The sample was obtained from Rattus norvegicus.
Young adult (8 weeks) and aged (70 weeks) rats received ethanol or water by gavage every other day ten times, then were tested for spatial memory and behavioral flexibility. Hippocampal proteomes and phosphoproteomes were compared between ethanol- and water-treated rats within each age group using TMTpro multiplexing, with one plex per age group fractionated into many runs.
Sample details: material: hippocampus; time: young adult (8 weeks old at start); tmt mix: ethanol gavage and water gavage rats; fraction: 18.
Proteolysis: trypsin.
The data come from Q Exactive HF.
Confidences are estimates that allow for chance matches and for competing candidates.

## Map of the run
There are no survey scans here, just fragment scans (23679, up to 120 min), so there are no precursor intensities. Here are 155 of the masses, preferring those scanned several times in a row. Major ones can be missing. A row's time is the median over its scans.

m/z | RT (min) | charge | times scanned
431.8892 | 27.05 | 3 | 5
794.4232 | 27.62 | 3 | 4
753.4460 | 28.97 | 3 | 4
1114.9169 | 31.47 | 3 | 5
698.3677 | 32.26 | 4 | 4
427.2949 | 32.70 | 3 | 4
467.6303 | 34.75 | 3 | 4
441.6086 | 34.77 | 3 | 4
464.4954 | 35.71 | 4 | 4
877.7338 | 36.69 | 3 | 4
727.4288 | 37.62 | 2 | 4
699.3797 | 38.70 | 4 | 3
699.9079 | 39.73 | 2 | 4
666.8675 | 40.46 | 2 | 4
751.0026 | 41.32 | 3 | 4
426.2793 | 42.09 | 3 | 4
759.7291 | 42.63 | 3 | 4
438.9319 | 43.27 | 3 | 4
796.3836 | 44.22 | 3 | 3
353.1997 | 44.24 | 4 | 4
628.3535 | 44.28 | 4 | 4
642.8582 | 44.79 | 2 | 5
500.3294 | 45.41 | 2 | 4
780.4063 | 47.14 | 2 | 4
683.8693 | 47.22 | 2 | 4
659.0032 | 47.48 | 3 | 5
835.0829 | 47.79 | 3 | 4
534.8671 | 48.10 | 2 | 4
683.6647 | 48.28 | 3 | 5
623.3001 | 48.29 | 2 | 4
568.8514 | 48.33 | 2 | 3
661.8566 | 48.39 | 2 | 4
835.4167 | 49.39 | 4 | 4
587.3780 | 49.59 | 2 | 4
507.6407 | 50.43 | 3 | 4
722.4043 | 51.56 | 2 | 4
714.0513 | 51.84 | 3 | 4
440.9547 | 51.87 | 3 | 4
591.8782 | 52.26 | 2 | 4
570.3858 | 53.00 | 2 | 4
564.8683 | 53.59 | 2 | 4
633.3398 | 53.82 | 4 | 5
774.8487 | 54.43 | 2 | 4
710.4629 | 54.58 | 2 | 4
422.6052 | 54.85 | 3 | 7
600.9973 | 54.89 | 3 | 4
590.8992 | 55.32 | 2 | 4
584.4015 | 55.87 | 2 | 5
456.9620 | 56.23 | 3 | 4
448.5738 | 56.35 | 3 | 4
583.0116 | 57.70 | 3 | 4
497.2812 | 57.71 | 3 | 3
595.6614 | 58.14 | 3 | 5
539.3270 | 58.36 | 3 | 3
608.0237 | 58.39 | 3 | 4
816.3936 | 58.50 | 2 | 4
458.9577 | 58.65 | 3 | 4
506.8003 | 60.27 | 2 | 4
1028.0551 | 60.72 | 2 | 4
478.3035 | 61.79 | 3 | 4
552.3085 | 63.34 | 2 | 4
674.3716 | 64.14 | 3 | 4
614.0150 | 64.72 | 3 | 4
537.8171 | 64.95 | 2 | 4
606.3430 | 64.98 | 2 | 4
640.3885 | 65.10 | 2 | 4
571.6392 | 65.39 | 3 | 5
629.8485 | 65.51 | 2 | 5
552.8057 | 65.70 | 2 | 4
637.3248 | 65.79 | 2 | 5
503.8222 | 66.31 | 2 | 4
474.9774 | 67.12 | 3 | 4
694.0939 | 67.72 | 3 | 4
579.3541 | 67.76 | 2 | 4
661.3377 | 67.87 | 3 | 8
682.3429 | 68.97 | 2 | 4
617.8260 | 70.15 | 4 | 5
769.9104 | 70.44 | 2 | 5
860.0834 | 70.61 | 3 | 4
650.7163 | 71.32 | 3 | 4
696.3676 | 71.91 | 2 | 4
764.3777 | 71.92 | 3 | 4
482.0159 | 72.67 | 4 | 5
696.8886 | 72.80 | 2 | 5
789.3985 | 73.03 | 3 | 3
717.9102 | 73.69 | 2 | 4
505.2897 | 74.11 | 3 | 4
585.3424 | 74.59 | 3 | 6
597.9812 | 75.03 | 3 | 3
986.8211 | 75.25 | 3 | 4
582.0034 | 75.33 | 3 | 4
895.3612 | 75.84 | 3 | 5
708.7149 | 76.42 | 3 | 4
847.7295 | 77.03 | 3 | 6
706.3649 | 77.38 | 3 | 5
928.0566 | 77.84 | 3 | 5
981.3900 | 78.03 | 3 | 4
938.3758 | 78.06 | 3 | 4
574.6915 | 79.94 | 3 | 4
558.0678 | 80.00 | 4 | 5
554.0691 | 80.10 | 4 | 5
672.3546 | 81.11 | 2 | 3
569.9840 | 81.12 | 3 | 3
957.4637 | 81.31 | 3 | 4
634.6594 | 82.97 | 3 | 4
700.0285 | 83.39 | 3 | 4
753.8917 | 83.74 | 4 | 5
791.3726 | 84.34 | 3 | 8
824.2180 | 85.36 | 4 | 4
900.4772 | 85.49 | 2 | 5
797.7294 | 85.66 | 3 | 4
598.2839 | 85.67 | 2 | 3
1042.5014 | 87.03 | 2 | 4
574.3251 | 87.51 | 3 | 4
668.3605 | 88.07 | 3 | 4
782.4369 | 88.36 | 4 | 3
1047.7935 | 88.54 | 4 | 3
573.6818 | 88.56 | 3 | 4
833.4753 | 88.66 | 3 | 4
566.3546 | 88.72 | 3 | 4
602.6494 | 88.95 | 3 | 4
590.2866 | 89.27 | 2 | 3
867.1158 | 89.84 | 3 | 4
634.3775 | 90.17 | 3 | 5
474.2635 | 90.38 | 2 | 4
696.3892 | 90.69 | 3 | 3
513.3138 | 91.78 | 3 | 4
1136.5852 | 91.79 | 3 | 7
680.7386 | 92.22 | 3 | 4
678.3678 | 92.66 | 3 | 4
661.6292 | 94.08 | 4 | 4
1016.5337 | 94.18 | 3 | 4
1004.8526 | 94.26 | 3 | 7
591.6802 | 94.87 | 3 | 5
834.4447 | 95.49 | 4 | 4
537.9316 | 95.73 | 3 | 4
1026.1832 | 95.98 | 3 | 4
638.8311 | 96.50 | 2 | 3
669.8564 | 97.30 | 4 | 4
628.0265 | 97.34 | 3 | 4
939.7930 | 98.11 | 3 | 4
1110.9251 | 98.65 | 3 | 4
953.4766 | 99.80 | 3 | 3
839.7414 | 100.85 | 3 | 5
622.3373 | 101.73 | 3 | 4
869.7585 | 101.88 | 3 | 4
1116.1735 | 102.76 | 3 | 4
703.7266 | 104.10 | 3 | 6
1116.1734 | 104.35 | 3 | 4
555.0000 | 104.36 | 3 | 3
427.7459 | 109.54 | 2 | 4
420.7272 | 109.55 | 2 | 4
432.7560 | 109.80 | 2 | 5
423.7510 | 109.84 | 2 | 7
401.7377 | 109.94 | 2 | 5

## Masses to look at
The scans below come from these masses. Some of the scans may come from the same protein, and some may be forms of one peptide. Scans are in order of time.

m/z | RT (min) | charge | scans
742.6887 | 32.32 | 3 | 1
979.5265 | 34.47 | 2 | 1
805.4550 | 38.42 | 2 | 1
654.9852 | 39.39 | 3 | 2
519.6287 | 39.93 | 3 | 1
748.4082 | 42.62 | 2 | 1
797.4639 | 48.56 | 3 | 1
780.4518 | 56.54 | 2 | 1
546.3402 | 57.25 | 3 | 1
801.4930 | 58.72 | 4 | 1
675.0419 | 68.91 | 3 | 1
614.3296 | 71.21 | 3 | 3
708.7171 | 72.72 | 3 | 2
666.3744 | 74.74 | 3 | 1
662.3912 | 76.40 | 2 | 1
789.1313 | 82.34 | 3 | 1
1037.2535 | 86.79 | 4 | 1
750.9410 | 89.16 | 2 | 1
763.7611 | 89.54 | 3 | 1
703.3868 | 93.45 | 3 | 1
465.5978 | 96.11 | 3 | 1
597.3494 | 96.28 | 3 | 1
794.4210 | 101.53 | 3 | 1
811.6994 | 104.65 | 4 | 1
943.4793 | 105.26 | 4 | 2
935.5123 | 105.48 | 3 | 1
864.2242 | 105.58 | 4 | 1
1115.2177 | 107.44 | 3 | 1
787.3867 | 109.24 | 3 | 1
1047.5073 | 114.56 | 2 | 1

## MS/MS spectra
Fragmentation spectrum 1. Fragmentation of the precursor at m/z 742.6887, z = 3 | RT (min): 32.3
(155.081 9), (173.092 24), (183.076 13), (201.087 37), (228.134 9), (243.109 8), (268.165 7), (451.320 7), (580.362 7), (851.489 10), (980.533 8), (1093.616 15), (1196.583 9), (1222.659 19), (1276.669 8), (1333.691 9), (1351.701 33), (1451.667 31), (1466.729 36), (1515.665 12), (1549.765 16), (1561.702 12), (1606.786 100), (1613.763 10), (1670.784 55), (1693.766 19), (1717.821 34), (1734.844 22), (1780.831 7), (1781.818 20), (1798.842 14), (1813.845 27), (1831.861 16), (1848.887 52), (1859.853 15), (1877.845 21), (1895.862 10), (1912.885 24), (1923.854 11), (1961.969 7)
Assignments: 173.092: a2, 183.076: b2-18, 201.087: b2, 228.134: int(IN), 243.109: int(NQ), 451.320: y1, 580.362: y2, 851.489: y4, 980.533: y5, 1093.616: y6, 1222.659: y7, 1333.691: y8-18, 1351.701: y8, 1466.729: y9, 1549.765: y10-64, 1606.786: y11-64, 1613.763: y10, 1670.784: y11, 1734.844: y12-64, 1780.831: y12-18, 1781.818: y12-17, 1798.842: y12, 1848.887: y13-64, 1895.862: y13-17, 1912.885: y13, 1961.969: y14-64
Call: EAINQGM[Oxidation]DEELERDEK[TMTpro] [0.99]

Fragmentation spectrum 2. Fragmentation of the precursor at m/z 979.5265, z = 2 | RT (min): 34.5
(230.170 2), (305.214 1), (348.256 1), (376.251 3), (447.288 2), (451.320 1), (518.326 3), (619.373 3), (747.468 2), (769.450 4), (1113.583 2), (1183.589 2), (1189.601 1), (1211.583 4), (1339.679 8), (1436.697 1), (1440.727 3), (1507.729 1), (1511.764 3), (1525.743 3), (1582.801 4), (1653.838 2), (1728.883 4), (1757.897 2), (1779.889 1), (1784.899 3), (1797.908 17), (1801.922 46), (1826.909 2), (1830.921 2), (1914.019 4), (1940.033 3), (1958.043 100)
Assignments: 305.214: whole tag, 348.256: a1, 376.251: b1, 447.288: b2, 451.320: y1, 518.326: b3, 619.373: b4, 747.468: y4, 1113.583: y7, 1183.589: a9, 1211.583: b9, 1339.679: y9, 1436.697: b11, 1440.727: y10, 1507.729: b12, 1511.764: y11, 1582.801: y12, 1958.043: prec
Call: [TMTpro]-AAATPESQEPQAK[TMTpro] plus a sodium ion in place of a proton (+21.982 Da), site not determined [0.90]

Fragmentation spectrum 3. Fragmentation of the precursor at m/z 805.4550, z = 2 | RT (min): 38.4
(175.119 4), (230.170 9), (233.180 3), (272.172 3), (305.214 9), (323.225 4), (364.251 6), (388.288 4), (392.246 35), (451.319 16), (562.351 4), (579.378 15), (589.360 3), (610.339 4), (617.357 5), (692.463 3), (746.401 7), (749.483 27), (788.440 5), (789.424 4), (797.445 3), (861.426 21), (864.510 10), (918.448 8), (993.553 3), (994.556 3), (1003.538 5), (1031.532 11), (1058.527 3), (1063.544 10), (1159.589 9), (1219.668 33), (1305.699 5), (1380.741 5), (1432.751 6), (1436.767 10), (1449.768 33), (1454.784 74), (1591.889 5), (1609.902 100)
Assignments: 305.214: whole tag, 364.251: a1, 392.246: b1, 451.319: y1, 562.351: y2-17, 579.378: y2, 589.360: a3, 617.357: b3, 692.463: y3, 746.401: b4, 749.483: y4, 861.426: b5, 864.510: y5, 918.448: b6, 993.553: y6, 994.556: y6 M+1, 1003.538: a7, 1031.532: b7, 1159.589: b8, 1609.902: prec
Call: [TMTpro]-SPQEN[Deamidated]GIQK[TMTpro] [0.99]

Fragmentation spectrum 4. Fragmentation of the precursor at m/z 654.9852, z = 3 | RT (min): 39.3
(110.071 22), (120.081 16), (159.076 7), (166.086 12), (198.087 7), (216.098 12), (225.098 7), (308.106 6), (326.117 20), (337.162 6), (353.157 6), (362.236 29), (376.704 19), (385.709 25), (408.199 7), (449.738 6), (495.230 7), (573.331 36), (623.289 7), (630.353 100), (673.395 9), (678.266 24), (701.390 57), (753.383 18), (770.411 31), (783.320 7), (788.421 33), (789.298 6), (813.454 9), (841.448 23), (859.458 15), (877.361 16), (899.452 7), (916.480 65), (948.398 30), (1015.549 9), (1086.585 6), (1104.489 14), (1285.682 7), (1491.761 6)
Assignments: 110.071: imm(H), 120.081: imm(F), 159.076: int(AS), 166.086: y1, 198.087: int(SQ-18), 216.098: int(SQ), 225.098: int(HS), 308.106: y2-18, 326.117: y2, 337.162: int(AQH), 353.157: int(QHS), 362.236: b1, 408.199: int(AAQH), 573.331: b3, 630.353: b4, 673.395: a5, 678.266: y5, 701.390: b5, 770.411: b6-18, 788.421: b6, 789.298: y6-17, 841.448: b7-18, 859.458: b7, 877.361: y7, 916.480: b8, 948.398: y8, 1015.549: b9, 1086.585: b10, 1104.489: y10, 1285.682: b12, 1491.761: b14-18
Call: [TMTpro]-GPNGASAGVAAQHSQC[Carbamidomethyl]F [0.99]

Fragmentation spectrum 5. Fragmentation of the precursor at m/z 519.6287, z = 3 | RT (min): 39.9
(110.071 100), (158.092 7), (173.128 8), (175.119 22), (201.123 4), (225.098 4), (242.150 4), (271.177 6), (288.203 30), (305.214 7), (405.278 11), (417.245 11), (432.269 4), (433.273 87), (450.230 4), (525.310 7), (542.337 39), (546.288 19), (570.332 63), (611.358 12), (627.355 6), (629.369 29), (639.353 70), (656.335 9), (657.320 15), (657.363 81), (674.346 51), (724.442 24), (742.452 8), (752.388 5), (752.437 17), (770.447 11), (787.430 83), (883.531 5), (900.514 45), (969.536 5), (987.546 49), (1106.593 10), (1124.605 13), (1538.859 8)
Assignments: 110.071: imm(H), 158.092: y1-17, 173.128: int(SL-28), 175.119: y1, 201.123: int(SL), 225.098: int(HS), 242.150: int(LQ), 271.177: y2-17, 288.203: y2, 305.214: whole tag, 405.278: a1, 417.245: y3, 433.273: b1, 542.337: a2, 546.288: y4, 570.332: b2, 629.369: a3, 639.353: b3-18, 656.335: y5-18, 657.320: y5-17, 657.363: b3, 674.346: y5, 742.452: a4, 752.437: b4-18, 770.447: b4, 787.430: y6, 883.531: b5, 900.514: y7, 969.536: y8-18, 987.546: y8, 1106.593: y9-18, 1124.605: y9
Call: [TMTpro]-QHSLLQEELR [0.99]

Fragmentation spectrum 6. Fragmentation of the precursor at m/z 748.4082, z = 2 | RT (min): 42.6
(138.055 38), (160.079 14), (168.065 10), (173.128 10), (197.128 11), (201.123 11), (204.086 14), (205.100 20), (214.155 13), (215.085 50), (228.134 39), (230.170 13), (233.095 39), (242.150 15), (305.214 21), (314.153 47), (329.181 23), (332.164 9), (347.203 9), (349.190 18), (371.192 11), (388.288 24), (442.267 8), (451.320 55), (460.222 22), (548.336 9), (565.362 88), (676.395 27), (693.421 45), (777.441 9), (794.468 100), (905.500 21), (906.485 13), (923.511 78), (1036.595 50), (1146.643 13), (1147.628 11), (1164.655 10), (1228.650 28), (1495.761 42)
Assignments: 173.128: int(TV-28), 201.123: int(TV), 205.100: a2, 214.155: int(QL-28), 215.085: b2-18, 228.134: int(VQ), 233.095: b2, 242.150: int(QL), 305.214: whole tag, 314.153: b3-18, 329.181: int(TVQ), 332.164: b3, 371.192: int(QLE), 442.267: int(TVQL), 451.320: y1, 460.222: b4, 548.336: y2-17, 565.362: y2, 676.395: y3-17, 693.421: y3, 777.441: y4-17, 794.468: y4, 905.500: y5-18, 906.485: y5-17, 923.511: y5, 1036.595: y6, 1146.643: y7-18, 1147.628: y7-17, 1164.655: y7
Call: MTVQLETQNK[TMTpro] [0.99]

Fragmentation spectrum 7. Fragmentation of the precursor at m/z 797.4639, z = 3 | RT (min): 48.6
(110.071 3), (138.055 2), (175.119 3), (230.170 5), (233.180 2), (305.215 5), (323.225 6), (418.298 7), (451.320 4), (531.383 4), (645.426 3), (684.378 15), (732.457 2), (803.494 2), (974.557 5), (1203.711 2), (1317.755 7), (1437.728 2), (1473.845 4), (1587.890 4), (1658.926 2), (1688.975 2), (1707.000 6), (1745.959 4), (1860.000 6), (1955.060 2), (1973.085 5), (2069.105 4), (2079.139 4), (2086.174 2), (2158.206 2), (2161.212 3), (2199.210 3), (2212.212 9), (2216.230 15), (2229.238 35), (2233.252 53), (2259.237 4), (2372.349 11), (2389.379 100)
Assignments: 175.119: y1, 305.215: whole tag, 418.298: b1, 531.383: b2, 645.426: b3, 684.378: y6, 732.457: b4, 803.494: b5, 974.557: b7, 1203.711: y8, 1317.755: y9, 1473.845: y11, 1587.890: y12, 1658.926: y13, 1707.000: b11, 1745.959: y14, 1860.000: y15, 1955.060: y16-18, 1973.085: y16
Call: [TMTpro]-LINSANGVNSK[TMTpro]PLQNGR [0.99]

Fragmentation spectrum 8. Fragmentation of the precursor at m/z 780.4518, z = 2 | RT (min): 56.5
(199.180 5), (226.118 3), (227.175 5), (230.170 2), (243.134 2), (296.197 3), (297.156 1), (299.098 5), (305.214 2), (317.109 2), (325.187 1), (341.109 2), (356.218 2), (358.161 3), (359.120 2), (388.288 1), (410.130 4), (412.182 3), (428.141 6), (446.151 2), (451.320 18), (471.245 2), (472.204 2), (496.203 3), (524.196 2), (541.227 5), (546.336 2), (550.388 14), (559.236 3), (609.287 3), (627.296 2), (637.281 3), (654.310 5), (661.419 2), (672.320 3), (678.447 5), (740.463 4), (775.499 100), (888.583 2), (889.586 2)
Assignments: 199.180: a2, 226.118: int(PQ), 227.175: b2, 243.134: int(LE), 299.098: int(DNS-18), 305.214: whole tag, 317.109: int(DNS), 325.187: int(PQV), 341.109: int(EDN-18), 356.218: b3, 358.161: int(LED), 359.120: int(EDN), 446.151: int(EDNS), 451.320: y1, 471.245: b4, 472.204: int(LEDN), 550.388: y2, 654.310: b6-18, 661.419: y3-17, 672.320: b6, 678.447: y3, 775.499: y4, 888.583: y5, 889.586: y5 M+1
Call: ILEDNSIPQVK[TMTpro] [0.99]

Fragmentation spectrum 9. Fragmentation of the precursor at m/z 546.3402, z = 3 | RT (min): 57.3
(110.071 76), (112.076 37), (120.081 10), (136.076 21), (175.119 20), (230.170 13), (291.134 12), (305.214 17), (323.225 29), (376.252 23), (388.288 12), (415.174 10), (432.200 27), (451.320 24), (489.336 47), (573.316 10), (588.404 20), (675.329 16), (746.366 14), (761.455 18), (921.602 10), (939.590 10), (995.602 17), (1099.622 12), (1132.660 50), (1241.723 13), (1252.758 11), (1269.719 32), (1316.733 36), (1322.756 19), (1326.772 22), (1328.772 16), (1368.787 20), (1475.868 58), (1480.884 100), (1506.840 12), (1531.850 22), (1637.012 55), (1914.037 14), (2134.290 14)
Assignments: 175.119: y1, 305.214: whole tag, 1252.758: b5, 1637.012: prec
Call: [TMTpro]-K[TMTpro]LLEC[Carbamidomethyl]LPR [0.45]

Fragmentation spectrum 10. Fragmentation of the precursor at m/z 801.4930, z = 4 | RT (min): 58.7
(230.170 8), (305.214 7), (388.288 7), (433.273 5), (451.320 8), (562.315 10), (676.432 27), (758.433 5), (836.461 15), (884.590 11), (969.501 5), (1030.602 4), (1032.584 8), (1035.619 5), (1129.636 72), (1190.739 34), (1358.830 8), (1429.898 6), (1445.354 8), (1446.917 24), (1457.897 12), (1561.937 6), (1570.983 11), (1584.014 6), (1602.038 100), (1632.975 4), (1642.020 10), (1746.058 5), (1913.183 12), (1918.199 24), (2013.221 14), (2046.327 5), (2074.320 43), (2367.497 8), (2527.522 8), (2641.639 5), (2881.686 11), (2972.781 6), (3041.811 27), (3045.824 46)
Assignments: 305.214: whole tag, 433.273: b1, 451.320: y1, 562.315: b2, 676.432: y4, 758.433: b4, 836.461: y5, 884.590: int(PAVLAK[TMTpro]), 1032.584: y7, 1129.636: y8, 1190.739: b5, 1358.830: b7, 1429.898: a8, 1457.897: b8, 1561.937: y9, 1570.983: b9, 1632.975: y10, 1642.020: b10, 1746.058: y11, 2013.221: y14, 2046.327: a11, 2074.320: b11, 2367.497: b14, 2527.522: b15, 2641.639: y17
Call: [TMTpro]-QEPVK[TMTpro]PAVLAK[TMTpro]PPVC[Carbamidomethyl]PGAK[TMTpro] [0.99]

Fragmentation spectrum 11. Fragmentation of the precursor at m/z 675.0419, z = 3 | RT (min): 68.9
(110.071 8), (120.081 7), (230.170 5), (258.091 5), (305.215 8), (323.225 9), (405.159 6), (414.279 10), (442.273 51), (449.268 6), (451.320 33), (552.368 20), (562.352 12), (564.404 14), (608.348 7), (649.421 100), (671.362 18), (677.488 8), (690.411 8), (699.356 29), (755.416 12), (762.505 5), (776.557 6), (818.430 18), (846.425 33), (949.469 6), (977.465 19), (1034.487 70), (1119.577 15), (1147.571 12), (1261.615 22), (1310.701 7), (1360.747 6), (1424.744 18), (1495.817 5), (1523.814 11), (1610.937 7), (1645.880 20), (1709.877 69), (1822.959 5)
Assignments: 110.071: imm(H), 120.081: imm(F), 258.091: int(PC[Carbamidomethyl]), 305.215: whole tag, 405.159: int(PC[Carbamidomethyl]F), 414.279: a1, 442.273: b1, 451.320: y1, 552.368: y2, 649.421: y3, 671.362: a3, 699.356: b3, 762.505: y4, 818.430: a4, 846.425: b4, 949.469: a5, 977.465: b5, 1034.487: b6, 1119.577: a7, 1147.571: b7, 1261.615: b8
Call: [TMTpro]-HPC[Carbamidomethyl]FMGINIPTK[TMTpro] [0.99]

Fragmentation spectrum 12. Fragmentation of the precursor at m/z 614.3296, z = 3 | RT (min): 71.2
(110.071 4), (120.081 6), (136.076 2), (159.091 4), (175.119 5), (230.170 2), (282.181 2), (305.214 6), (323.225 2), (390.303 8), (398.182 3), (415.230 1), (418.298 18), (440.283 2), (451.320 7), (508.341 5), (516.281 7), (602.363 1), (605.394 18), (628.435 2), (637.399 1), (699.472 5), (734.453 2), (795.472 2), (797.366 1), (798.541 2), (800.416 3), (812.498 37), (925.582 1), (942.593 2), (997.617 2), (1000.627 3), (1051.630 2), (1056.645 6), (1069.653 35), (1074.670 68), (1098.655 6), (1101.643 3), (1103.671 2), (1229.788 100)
Assignments: -
Call: no peptide assigned

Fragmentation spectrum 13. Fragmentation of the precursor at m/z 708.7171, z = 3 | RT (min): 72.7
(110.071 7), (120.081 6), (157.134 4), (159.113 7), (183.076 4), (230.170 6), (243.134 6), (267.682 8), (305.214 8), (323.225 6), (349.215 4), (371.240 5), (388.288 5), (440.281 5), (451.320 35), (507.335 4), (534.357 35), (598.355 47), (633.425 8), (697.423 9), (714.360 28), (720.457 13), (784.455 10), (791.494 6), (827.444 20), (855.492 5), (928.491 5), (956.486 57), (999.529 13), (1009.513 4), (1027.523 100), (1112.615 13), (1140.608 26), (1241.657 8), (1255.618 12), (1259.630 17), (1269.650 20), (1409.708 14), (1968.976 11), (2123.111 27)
Assignments: 243.134: int(IE), 305.214: whole tag, 349.215: y3(2+), 371.240: b3, 451.320: y1, 534.357: y2-64, 598.355: y2, 633.425: y3-64, 697.423: y3, 714.360: b6, 720.457: y4-64, 784.455: y4, 791.494: y5-64, 827.444: b7, 855.492: y5, 928.491: a8, 956.486: b8, 999.529: a9, 1009.513: b9-18, 1027.523: b9, 1112.615: a10, 1140.608: b10, 1241.657: a11, 1269.650: b11, 1409.708: b13-18
Call: TIRPMDIEAIEASVM[Oxidation]K[TMTpro] [0.99]

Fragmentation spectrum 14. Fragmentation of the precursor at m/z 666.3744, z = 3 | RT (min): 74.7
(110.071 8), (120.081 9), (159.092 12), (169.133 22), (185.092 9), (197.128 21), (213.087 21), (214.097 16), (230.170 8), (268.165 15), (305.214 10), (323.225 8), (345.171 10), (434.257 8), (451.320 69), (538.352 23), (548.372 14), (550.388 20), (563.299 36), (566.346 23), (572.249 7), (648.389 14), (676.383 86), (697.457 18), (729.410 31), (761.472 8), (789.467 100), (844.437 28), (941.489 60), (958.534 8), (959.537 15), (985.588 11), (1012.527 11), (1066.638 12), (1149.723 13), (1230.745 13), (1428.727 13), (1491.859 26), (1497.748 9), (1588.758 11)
Assignments: 169.133: int(PV-28), 185.092: int(PD-28), 197.128: int(PV), 213.087: int(PD), 268.165: int(PVA), 305.214: whole tag, 434.257: b1, 451.320: y1, 563.299: b2, 566.346: y2, 648.389: a3, 676.383: b3, 729.410: y3, 761.472: a4, 789.467: b4, 844.437: y4, 941.489: y5, 985.588: b6, 1012.527: y6
Call: [TMTpro]-EEIIPVAPDYDK[TMTpro] [0.99]

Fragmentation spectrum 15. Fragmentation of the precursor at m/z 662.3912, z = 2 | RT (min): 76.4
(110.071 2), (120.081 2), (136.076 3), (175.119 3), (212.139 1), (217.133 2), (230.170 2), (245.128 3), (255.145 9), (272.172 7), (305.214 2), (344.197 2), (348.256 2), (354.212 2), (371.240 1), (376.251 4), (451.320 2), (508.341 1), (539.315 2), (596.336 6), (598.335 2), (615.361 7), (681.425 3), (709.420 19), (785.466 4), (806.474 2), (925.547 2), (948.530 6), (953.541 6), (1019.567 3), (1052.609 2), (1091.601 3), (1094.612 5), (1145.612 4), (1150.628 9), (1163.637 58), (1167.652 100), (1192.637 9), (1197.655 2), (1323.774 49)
Assignments: 120.081: imm(F), 136.076: imm(Y), 175.119: y1, 255.145: y2-17, 272.172: y2, 305.214: whole tag, 344.197: int(PFV), 348.256: a1, 354.212: y3-17, 371.240: y3, 376.251: b1, 539.315: b2, 596.336: b3, 598.335: y5-17, 615.361: y5, 681.425: a4, 709.420: b4, 785.466: y7, 806.474: b5, 925.547: a6, 948.530: y8, 953.541: b6, 1052.609: b7, 1323.774: prec
Call: [TMTpro]-AYGLPFVPR [0.99]

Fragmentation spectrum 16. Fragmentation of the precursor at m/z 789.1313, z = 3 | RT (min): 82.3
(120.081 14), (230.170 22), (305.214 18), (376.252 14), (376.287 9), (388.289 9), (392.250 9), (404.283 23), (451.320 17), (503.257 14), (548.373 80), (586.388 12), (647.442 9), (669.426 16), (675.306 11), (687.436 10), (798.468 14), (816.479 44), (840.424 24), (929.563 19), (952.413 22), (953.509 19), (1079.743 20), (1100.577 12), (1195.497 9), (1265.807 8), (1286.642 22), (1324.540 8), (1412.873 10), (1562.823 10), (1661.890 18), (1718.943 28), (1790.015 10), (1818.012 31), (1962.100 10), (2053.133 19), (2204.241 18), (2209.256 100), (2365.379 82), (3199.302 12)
Assignments: 120.081: imm(F), 305.214: whole tag, 376.287: a1, 404.283: b1, 451.320: y1, 548.373: y2, 647.442: y3, 840.424: b4, 953.509: b5, 1079.743: y4, 1100.577: b6, 1265.807: y6, 1286.642: b8, 1412.873: y7, 1718.943: b9, 1790.015: a10, 1818.012: b10, 1962.100: y11, 2365.379: prec
Call: [TMTpro]-VC[Carbamidomethyl]FELFADK[TMTpro]VPK[TMTpro] [0.99]

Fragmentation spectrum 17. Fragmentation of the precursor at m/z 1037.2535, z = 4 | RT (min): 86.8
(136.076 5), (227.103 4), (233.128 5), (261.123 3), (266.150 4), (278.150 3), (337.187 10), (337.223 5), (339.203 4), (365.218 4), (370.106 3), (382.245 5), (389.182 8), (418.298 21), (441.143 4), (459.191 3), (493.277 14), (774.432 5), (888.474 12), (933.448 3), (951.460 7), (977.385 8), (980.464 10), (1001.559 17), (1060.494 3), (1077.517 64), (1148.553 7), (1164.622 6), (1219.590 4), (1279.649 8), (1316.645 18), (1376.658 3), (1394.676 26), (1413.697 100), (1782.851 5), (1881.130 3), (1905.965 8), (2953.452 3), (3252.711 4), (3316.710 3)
Assignments: 136.076: imm(Y), 227.103: int(PE), 233.128: int(PY-28), 261.123: int(PY), 266.150: int(PPA), 337.187: int(PPAA), 339.203: int(PLQ), 365.218: int(PGPL), 389.182: int(PYQ), 418.298: b1, 459.191: int(PEMT), 493.277: int(PGPLQ), 774.432: b5, 888.474: b6, 980.464: y10, 1001.559: b7, 1060.494: y11-17, 1077.517: y11, 1148.553: y12, 1164.622: b8, 1219.590: y13, 1279.649: b9, 1316.645: y14, 1376.658: y27(2+), 1394.676: b10, 1413.697: y15, 1782.851: b13, 1905.965: y20
Call: [TMTpro]-LPGSDNLYDDPYQPEMTPGPLQPPAAPPTSTSSSSAR [0.90]

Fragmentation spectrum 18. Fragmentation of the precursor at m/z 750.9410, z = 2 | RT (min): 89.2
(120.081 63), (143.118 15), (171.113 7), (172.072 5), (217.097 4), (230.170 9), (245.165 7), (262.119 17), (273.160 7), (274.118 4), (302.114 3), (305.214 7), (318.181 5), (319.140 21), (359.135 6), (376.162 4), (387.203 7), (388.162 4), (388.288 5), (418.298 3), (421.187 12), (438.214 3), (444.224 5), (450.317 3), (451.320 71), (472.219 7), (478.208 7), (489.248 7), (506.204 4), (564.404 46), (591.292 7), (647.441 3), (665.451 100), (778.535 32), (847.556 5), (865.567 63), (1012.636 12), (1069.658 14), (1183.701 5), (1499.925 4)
Assignments: 120.081: imm(F), 143.118: a2, 171.113: b2, 172.072: int(NG), 262.119: int(FN), 305.214: whole tag, 318.181: b3, 319.140: int(FNG), 451.320: y1, 472.219: b5-17, 489.248: b5, 564.404: y2, 647.441: y3-18, 665.451: y3, 778.535: y4, 847.556: y5-18, 865.567: y5, 1012.636: y6, 1069.658: y7, 1183.701: y8
Call: GIFNGFSITLK[TMTpro] [0.99]

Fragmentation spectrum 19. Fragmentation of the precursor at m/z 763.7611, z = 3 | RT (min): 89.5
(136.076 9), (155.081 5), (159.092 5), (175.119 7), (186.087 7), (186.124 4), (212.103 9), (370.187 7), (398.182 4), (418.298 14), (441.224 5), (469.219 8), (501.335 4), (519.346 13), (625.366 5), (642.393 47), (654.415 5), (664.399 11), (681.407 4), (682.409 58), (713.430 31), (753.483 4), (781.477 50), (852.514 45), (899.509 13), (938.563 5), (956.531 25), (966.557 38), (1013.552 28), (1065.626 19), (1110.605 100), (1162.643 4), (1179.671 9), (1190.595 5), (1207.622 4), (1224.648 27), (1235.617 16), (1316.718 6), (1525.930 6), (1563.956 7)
Assignments: 136.076: imm(Y), 155.081: int(PG), 159.092: imm(W), 175.119: y1, 186.087: int(AN), 212.103: int(NP), 398.182: int(PGGW), 418.298: b1, 469.219: int(PGGWA), 501.335: b2-18, 519.346: b2, 625.366: y6-17, 642.393: y6, 654.415: a3, 664.399: b3-18, 682.409: b3, 713.430: y7, 753.483: a4, 781.477: b4, 852.514: b5, 899.509: y8, 938.563: a6, 956.531: y9, 966.557: b6, 1013.552: y10, 1065.626: b7, 1110.605: y11, 1162.643: b8-17, 1179.671: b8, 1207.622: y12-17, 1224.648: y12, 1316.718: b10-17
Call: [TMTpro]-ITYVANVNPGGWAPASVLR [0.99]

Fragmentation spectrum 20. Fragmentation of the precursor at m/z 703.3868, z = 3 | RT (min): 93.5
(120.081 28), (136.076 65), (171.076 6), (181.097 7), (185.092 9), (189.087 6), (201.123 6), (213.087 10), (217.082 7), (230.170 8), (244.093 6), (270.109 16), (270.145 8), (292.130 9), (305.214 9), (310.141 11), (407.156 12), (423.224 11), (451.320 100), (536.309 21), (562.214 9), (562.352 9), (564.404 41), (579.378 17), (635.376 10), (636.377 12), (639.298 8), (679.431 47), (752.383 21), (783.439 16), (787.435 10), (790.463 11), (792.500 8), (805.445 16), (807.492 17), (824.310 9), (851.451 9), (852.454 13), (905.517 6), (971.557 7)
Assignments: 136.076: imm(Y), 185.092: int(DP-28), 189.087: a2, 201.123: int(TV), 213.087: int(DP), 217.082: b2, 244.093: int(QD), 292.130: int(YQ), 305.214: whole tag, 310.141: int(DPP), 407.156: int(YQD), 423.224: int(PPDL), 451.320: y1, 536.309: int(PPDLL), 564.404: y2, 635.376: int(PPDLLV), 639.298: b6, 679.431: y3, 752.383: b7, 790.463: y4-17, 807.492: y4, 851.451: b8
Call: TDPPDLLVSTVYQDIK[TMTpro] [0.99]

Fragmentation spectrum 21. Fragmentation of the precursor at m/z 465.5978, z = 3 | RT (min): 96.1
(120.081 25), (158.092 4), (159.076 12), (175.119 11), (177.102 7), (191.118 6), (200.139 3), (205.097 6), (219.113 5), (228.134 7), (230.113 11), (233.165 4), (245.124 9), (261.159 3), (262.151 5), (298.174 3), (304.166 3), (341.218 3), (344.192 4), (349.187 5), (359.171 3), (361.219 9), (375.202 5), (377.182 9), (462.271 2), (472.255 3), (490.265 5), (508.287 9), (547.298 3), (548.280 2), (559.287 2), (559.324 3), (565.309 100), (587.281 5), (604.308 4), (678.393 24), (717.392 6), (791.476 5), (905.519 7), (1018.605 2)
Assignments: 120.081: imm(F), 158.092: y1-17, 159.076: b2, 175.119: y1, 177.102: int(GF-28), 191.118: int(AF-28), 200.139: int(LN-28), 205.097: int(GF), 219.113: int(AF), 228.134: int(LN), 230.113: b3, 233.165: int(FL-28), 245.124: y2-17, 261.159: int(FL), 262.151: y2, 304.166: int(GFV), 341.218: int(LNL), 344.192: y3-17, 349.187: a4, 359.171: b4-18, 361.219: y3, 375.202: int(FLN), 377.182: b4, 462.271: a5, 472.255: b5-18, 490.265: b5, 508.287: y4, 547.298: y5-18, 548.280: y5-17, 565.309: y5, 587.281: b6-17, 604.308: b6, 678.393: y6, 717.392: b7, 791.476: y7, 905.519: y8, 1018.605: y9
Call: SAAFLNLIGFVSR [0.99]

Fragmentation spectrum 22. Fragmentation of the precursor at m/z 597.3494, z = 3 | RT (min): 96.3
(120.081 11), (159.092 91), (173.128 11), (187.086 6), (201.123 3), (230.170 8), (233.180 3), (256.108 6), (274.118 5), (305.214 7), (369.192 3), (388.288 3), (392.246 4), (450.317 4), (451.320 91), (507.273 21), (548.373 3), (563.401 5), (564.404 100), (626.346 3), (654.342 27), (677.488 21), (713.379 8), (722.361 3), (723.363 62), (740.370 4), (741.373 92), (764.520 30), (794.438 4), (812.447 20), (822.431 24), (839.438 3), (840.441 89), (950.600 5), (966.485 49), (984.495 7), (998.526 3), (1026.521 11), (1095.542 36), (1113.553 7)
Assignments: 120.081: imm(F), 159.092: imm(W), 173.128: int(SI-28), 201.123: int(SI), 256.108: int(WS-18), 274.118: int(WS), 305.214: whole tag, 392.246: b1, 451.320: y1, 507.273: b2, 564.404: y2, 626.346: a3, 654.342: b3, 677.488: y3, 713.379: a4, 723.363: b4-18, 741.373: b4, 764.520: y4, 812.447: a5, 822.431: b5-18, 840.441: b5, 950.600: y5, 998.526: a6, 1026.521: b6, 1095.542: b7-18, 1113.553: b7
Call: [TMTpro]-SDFSVWSILK[TMTpro] [0.99]

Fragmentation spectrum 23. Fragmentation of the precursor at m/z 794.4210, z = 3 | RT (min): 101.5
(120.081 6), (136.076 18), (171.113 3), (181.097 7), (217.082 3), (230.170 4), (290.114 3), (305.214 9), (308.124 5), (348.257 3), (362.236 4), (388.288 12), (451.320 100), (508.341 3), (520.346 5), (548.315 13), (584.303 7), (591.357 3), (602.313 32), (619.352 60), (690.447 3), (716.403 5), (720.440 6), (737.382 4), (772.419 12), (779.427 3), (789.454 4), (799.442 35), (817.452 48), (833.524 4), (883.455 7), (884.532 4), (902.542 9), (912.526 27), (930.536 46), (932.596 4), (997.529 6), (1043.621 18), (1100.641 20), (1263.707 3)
Assignments: 136.076: imm(Y), 171.113: int(IG), 290.114: int(GYS-18), 305.214: whole tag, 308.124: int(GYS), 362.236: b1, 451.320: y1, 548.315: b2, 584.303: y2-18, 591.357: a3, 602.313: y2, 619.352: b3, 716.403: b4, 772.419: y4, 789.454: a5, 799.442: b5-18, 817.452: b5, 883.455: y5-17, 902.542: a6, 912.526: b6-18, 930.536: b6, 1043.621: b7, 1100.641: b8, 1263.707: b9
Call: [TMTpro]-GWAPTLIGYSMQGLC[Trioxidation]K[TMTpro] [0.90]

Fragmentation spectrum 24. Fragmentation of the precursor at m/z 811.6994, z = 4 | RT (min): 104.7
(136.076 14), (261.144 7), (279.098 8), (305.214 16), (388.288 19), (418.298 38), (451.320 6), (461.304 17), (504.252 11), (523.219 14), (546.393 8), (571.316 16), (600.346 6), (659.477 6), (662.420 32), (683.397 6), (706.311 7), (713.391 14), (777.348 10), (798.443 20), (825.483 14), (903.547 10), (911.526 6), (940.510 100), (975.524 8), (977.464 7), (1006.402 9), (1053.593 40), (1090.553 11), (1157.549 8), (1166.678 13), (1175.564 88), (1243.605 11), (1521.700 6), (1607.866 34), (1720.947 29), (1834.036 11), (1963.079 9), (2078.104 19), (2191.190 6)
Assignments: 136.076: imm(Y), 279.098: int(YD), 305.214: whole tag, 418.298: b1, 504.252: y4, 523.219: int(PFYD), 546.393: int(IK[TMTpro]), 659.477: int(LIK[TMTpro]), 662.420: b3, 706.311: y6, 777.348: y7, 825.483: b4, 940.510: b5, 977.464: y9, 1053.593: b6, 1157.549: y11-18, 1166.678: b7, 1175.564: y11, 1607.866: y12, 1720.947: y13, 1834.036: y14, 1963.079: y15, 2078.104: y16, 2191.190: y17
Call: [TMTpro]-LPFYDLLDELIK[TMTpro]PTSLASDNSQR [0.99]

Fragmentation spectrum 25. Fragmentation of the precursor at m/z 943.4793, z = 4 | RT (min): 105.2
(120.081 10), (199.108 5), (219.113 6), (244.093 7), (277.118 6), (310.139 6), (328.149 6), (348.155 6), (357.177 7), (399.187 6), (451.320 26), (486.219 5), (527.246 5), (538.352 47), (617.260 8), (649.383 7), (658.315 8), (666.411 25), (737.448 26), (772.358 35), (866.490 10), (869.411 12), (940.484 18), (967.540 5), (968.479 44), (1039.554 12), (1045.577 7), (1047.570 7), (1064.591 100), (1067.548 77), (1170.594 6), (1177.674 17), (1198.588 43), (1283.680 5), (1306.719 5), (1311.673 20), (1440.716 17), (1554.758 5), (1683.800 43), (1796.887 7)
Assignments: 120.081: imm(F), 199.108: int(PT), 219.113: int(AF), 244.093: int(EN), 277.118: int(FE), 310.139: int(PTE-18), 328.149: int(PTE), 348.155: int(AFE), 357.177: int(LEN), 399.187: int(PTEA), 451.320: y1, 486.219: int(LENE), 527.246: int(PTEAQ), 538.352: y2, 649.383: y3-17, 658.315: b6, 666.411: y3, 737.448: y4, 772.358: b7, 866.490: y5, 869.411: b8, 940.484: a9, 967.540: y6, 968.479: b9, 1039.554: a10, 1047.570: y7-17, 1064.591: y7, 1067.548: b10, 1170.594: a11, 1177.674: y8, 1198.588: b11, 1283.680: a12, 1306.719: y9, 1311.673: b12, 1440.716: b13, 1554.758: b14, 1683.800: b15, 1796.887: b16
Call: SAIRDDNPVVMLENELMYGVAFELPTEAQSK[TMTpro] [0.99]

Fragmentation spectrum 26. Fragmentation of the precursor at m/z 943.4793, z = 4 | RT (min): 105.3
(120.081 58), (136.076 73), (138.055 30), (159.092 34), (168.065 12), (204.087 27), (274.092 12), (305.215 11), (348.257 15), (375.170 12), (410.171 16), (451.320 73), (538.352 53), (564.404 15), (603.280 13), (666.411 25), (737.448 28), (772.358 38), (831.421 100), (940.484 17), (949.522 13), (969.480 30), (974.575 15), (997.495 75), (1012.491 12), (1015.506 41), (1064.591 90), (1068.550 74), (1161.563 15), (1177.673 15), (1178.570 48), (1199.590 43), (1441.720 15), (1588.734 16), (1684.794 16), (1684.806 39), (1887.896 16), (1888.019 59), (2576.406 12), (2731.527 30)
The same precursor as scan 25 and at about the same time. Recurring here: scan 25's b7, y1, y2, y3, y4, y7 and y8.
Assignments: 120.081: imm(F), 136.076: imm(Y), 305.215: whole tag, 451.320: y1, 538.352: y2, 666.411: y3, 737.448: y4, 772.358: b7, 949.522: y6-18, 1064.591: y7, 1177.673: y8
Call: SAIRDDNPVVMLENELMYGVAFELPTEAQSK[TMTpro] [0.60]

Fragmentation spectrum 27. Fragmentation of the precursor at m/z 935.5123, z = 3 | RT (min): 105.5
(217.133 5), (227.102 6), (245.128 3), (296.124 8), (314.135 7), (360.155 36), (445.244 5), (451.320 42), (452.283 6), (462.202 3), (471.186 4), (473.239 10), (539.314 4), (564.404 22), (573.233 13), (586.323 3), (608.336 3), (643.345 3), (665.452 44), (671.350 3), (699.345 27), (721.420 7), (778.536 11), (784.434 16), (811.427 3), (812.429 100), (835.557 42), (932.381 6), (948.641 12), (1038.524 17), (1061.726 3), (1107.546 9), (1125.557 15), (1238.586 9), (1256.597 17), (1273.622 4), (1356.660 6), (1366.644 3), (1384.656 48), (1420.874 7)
Assignments: 217.133: int(PF-28), 227.102: int(PE), 245.128: int(PF), 296.124: int(PES-18), 314.135: int(PES), 360.155: int(PFD), 451.320: y1, 452.283: b1, 473.239: int(PFDL), 539.314: b2, 564.404: y2, 573.233: int(PESMQ), 586.323: int(PFDLL), 643.345: int(PFDLLG), 665.452: y3, 671.350: a3, 699.345: b3, 778.536: y4, 784.434: a4, 812.429: b4, 835.557: y5, 948.641: y6, 1038.524: b6, 1061.726: y7, 1107.546: b7-18, 1125.557: b7, 1238.586: b8-18, 1256.597: b8, 1356.660: a9, 1366.644: b9-18, 1384.656: b9, 1420.874: y10
Call: [TMTpro]-FSC[Carbamidomethyl]IPESMQPFDLLGITIK[TMTpro] [0.99]

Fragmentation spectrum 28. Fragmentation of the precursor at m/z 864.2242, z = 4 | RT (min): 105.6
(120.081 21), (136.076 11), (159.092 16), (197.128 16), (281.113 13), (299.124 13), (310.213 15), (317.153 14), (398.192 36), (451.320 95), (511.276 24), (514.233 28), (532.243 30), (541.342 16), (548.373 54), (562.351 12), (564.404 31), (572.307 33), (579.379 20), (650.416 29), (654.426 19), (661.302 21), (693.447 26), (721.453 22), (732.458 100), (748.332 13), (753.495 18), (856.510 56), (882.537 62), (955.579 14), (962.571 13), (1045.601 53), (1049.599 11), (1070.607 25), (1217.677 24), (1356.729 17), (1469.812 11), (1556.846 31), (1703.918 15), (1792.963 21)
Assignments: 120.081: imm(F), 136.076: imm(Y), 159.092: imm(W), 451.320: y1, 541.342: b2, 562.351: y2-17, 579.379: y2, 650.416: y3, 654.426: b3, 721.453: y4, 753.495: b4, 882.537: b5, 1045.601: b6, 1356.729: b9-18, 1469.812: b10-18, 1556.846: b11-18, 1703.918: b12-18, 1792.963: b13
Call: [TMTpro]-HVLVEYPMTLSFAAAQELWELAAQK[TMTpro] [0.90]

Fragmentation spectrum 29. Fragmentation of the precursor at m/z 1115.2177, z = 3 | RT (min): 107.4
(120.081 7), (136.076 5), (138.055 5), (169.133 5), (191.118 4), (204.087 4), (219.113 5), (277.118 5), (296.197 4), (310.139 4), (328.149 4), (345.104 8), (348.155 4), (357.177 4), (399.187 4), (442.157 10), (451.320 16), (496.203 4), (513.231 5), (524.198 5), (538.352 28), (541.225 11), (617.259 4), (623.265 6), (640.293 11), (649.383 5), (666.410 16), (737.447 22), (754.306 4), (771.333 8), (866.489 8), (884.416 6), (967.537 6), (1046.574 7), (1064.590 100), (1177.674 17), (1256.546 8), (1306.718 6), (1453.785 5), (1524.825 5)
Compared with scan 25, this peptide measures about 427.26 Da lighter. Shared peaks include scan 25's y2, y3, y4, y5, y6, y7, y8 and y9. Shifted by that mass: that scan's b7 to 345.104 (b3 here), b8 to 442.157 (b4 here), b9 to 541.225 (b5 here), b10 to 640.293 (b6 here), b11 to 771.333 (b7 here).
Assignments: 120.081: imm(F), 136.076: imm(Y), 191.118: int(AF-28), 219.113: int(AF), 277.118: int(FE), 296.197: int(PVV), 310.139: int(PTE-18), 328.149: int(PTE), 345.104: b3, 348.155: int(AFE), 357.177: int(LEN), 399.187: int(PTEA), 442.157: b4, 451.320: y1, 513.231: a5, 524.198: b5-17, 538.352: y2, 541.225: b5, 623.265: b6-17, 640.293: b6, 649.383: y3-17, 666.410: y3, 737.447: y4, 754.306: b7-17, 771.333: b7, 866.489: y5, 884.416: b8, 967.537: y6, 1046.574: y7-18, 1064.590: y7, 1177.674: y8, 1256.546: b11, 1306.718: y9, 1453.785: y10, 1524.825: y11
Call: DDNPVVMLENELMYGVAFELPTEAQSK[TMTpro] [0.99]

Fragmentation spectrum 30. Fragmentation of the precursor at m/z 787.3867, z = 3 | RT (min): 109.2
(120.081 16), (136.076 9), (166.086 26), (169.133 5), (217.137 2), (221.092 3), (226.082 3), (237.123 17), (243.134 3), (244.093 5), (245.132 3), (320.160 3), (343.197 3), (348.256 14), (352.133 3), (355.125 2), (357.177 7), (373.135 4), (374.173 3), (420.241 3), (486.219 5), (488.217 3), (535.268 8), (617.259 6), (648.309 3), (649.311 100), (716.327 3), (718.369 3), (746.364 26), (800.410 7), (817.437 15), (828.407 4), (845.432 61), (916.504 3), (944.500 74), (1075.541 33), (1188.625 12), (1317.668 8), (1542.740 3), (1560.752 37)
Assignments: 120.081: imm(F), 136.076: imm(Y), 166.086: y1, 217.137: int(ML-28), 221.092: int(YG), 226.082: int(EN-18), 237.123: y2, 243.134: int(LE), 244.093: int(EN), 245.132: int(ML), 320.160: int(YGV), 352.133: int(MYG), 355.125: int(ENE-18), 357.177: int(LEN), 373.135: int(ENE), 374.173: int(MLE), 420.241: b1, 486.219: int(LENE), 488.217: int(MLEN), 535.268: b2, 649.311: b3, 718.369: a4, 746.364: b4, 817.437: a5, 828.407: b5-17, 845.432: b5, 916.504: a6, 944.500: b6, 1075.541: b7, 1188.625: b8, 1317.668: b9, 1542.740: b11-18, 1560.752: b11
Call: [TMTpro]-DDNPVVMLENELMYGVAF [0.99]

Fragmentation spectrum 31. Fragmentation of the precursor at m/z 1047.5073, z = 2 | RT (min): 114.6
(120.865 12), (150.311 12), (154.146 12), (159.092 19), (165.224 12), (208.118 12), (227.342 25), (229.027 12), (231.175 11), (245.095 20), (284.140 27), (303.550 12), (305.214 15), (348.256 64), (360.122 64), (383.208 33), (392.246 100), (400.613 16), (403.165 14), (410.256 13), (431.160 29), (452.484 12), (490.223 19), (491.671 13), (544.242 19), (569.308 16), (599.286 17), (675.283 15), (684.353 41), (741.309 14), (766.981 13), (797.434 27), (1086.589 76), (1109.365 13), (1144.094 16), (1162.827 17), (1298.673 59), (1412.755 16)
Assignments: -
Call: unknown

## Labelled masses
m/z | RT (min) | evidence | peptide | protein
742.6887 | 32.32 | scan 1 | EAINQGM[Oxidation]DEELERDEK[TMTpro] | Pdhb
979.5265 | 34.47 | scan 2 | [TMTpro]-AAATPESQEPQAK[TMTpro] with a sodium ion in place of a proton (+21.982 Da) (unlocalised) | Marcksl1
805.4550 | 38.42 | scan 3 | [TMTpro]-SPQEN[Deamidated]GIQK[TMTpro] | Osbpl2
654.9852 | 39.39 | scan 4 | [TMTpro]-GPNGASAGVAAQHSQC[Carbamidomethyl]F | Pdhb
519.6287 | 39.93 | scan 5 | [TMTpro]-QHSLLQEELR | Arhgef2
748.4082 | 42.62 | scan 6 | MTVQLETQNK[TMTpro] | Blvra
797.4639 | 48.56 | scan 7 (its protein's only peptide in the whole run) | [TMTpro]-LINSANGVNSK[TMTpro]PLQNGR | Slc24a4 (rests on one peptide)
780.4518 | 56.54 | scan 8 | ILEDNSIPQVK[TMTpro] | Pdhb
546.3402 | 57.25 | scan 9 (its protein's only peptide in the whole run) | [TMTpro]-K[TMTpro]LLEC[Carbamidomethyl]LPR (only a guess) | Camta2, if the peptide is right (rests on one peptide)
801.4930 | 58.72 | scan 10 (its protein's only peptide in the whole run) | [TMTpro]-QEPVK[TMTpro]PAVLAK[TMTpro]PPVC[Carbamidomethyl]PGAK[TMTpro] | Fam110b (rests on one peptide)
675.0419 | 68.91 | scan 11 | [TMTpro]-HPC[Carbamidomethyl]FMGINIPTK[TMTpro] | Ppat
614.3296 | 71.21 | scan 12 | unassigned | -
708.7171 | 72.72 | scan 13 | TIRPMDIEAIEASVM[Oxidation]K[TMTpro] | Pdhb
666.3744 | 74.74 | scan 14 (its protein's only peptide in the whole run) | [TMTpro]-EEIIPVAPDYDK[TMTpro] | Acadm (rests on one peptide)
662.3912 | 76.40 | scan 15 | [TMTpro]-AYGLPFVPR | Ajm1
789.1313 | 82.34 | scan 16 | [TMTpro]-VC[Carbamidomethyl]FELFADK[TMTpro]VPK[TMTpro] | Ppia
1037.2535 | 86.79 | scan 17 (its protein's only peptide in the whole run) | [TMTpro]-LPGSDNLYDDPYQPEMTPGPLQPPAAPPTSTSSSSAR | Taok2 (rests on one peptide)
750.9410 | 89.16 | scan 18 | GIFNGFSITLK[TMTpro] | Slc25a3
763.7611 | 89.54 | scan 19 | [TMTpro]-ITYVANVNPGGWAPASVLR | Cert1
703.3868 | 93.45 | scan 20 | TDPPDLLVSTVYQDIK[TMTpro] | Ajm1
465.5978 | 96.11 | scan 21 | SAAFLNLIGFVSR | Blvra
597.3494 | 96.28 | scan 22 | [TMTpro]-SDFSVWSILK[TMTpro] | Osbpl2
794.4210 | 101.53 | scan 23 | [TMTpro]-GWAPTLIGYSMQGLC[Trioxidation]K[TMTpro] | Slc25a3
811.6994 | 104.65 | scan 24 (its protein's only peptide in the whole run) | [TMTpro]-LPFYDLLDELIK[TMTpro]PTSLASDNSQR | Pias1 (rests on one peptide)
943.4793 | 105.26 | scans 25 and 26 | SAIRDDNPVVMLENELMYGVAFELPTEAQSK[TMTpro] | Pdhb
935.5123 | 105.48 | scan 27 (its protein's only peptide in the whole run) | [TMTpro]-FSC[Carbamidomethyl]IPESMQPFDLLGITIK[TMTpro] | Mvb12b (rests on one peptide)
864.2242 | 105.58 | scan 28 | [TMTpro]-HVLVEYPMTLSFAAAQELWELAAQK[TMTpro] | Blvra
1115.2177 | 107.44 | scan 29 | DDNPVVMLENELMYGVAFELPTEAQSK[TMTpro] | Pdhb
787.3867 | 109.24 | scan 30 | [TMTpro]-DDNPVVMLENELMYGVAF | Pdhb
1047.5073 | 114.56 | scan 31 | unassigned | -

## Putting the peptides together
- Scans 1, 4, 8, 13, 25, 29 and 30: 7 peptides of Pyruvate dehydrogenase E1 component subunit beta, mitochondrial (Pdhb, P49432). These scans cover residues 37-52, 146-162, 189-219, 270-285 and 337-347 of its 359 residues. Scan 26 may belong here too.
- Scans 3 and 22: 2 peptides of Oxysterol-binding protein (Osbpl2, A6KMB6). These scans cover residues 50-58 and 71-80 of its 483 residues.
- Scans 6, 21 and 28: 3 peptides of Biliverdin reductase A (Blvra, P46844). These scans cover residues 32-44, 92-116 and 200-209 of its 295 residues.
- Scans 15 and 20: 2 peptides of Apical junction component 1 homolog (Ajm1, D3ZTF0). These scans cover residues 4-19 and 351-359 of its 974 residues.
- Scans 18 and 23: 2 peptides of Solute carrier family 25 member 3 (Slc25a3, P16036). These scans cover residues 96-106 and 116-131 of its 356 residues.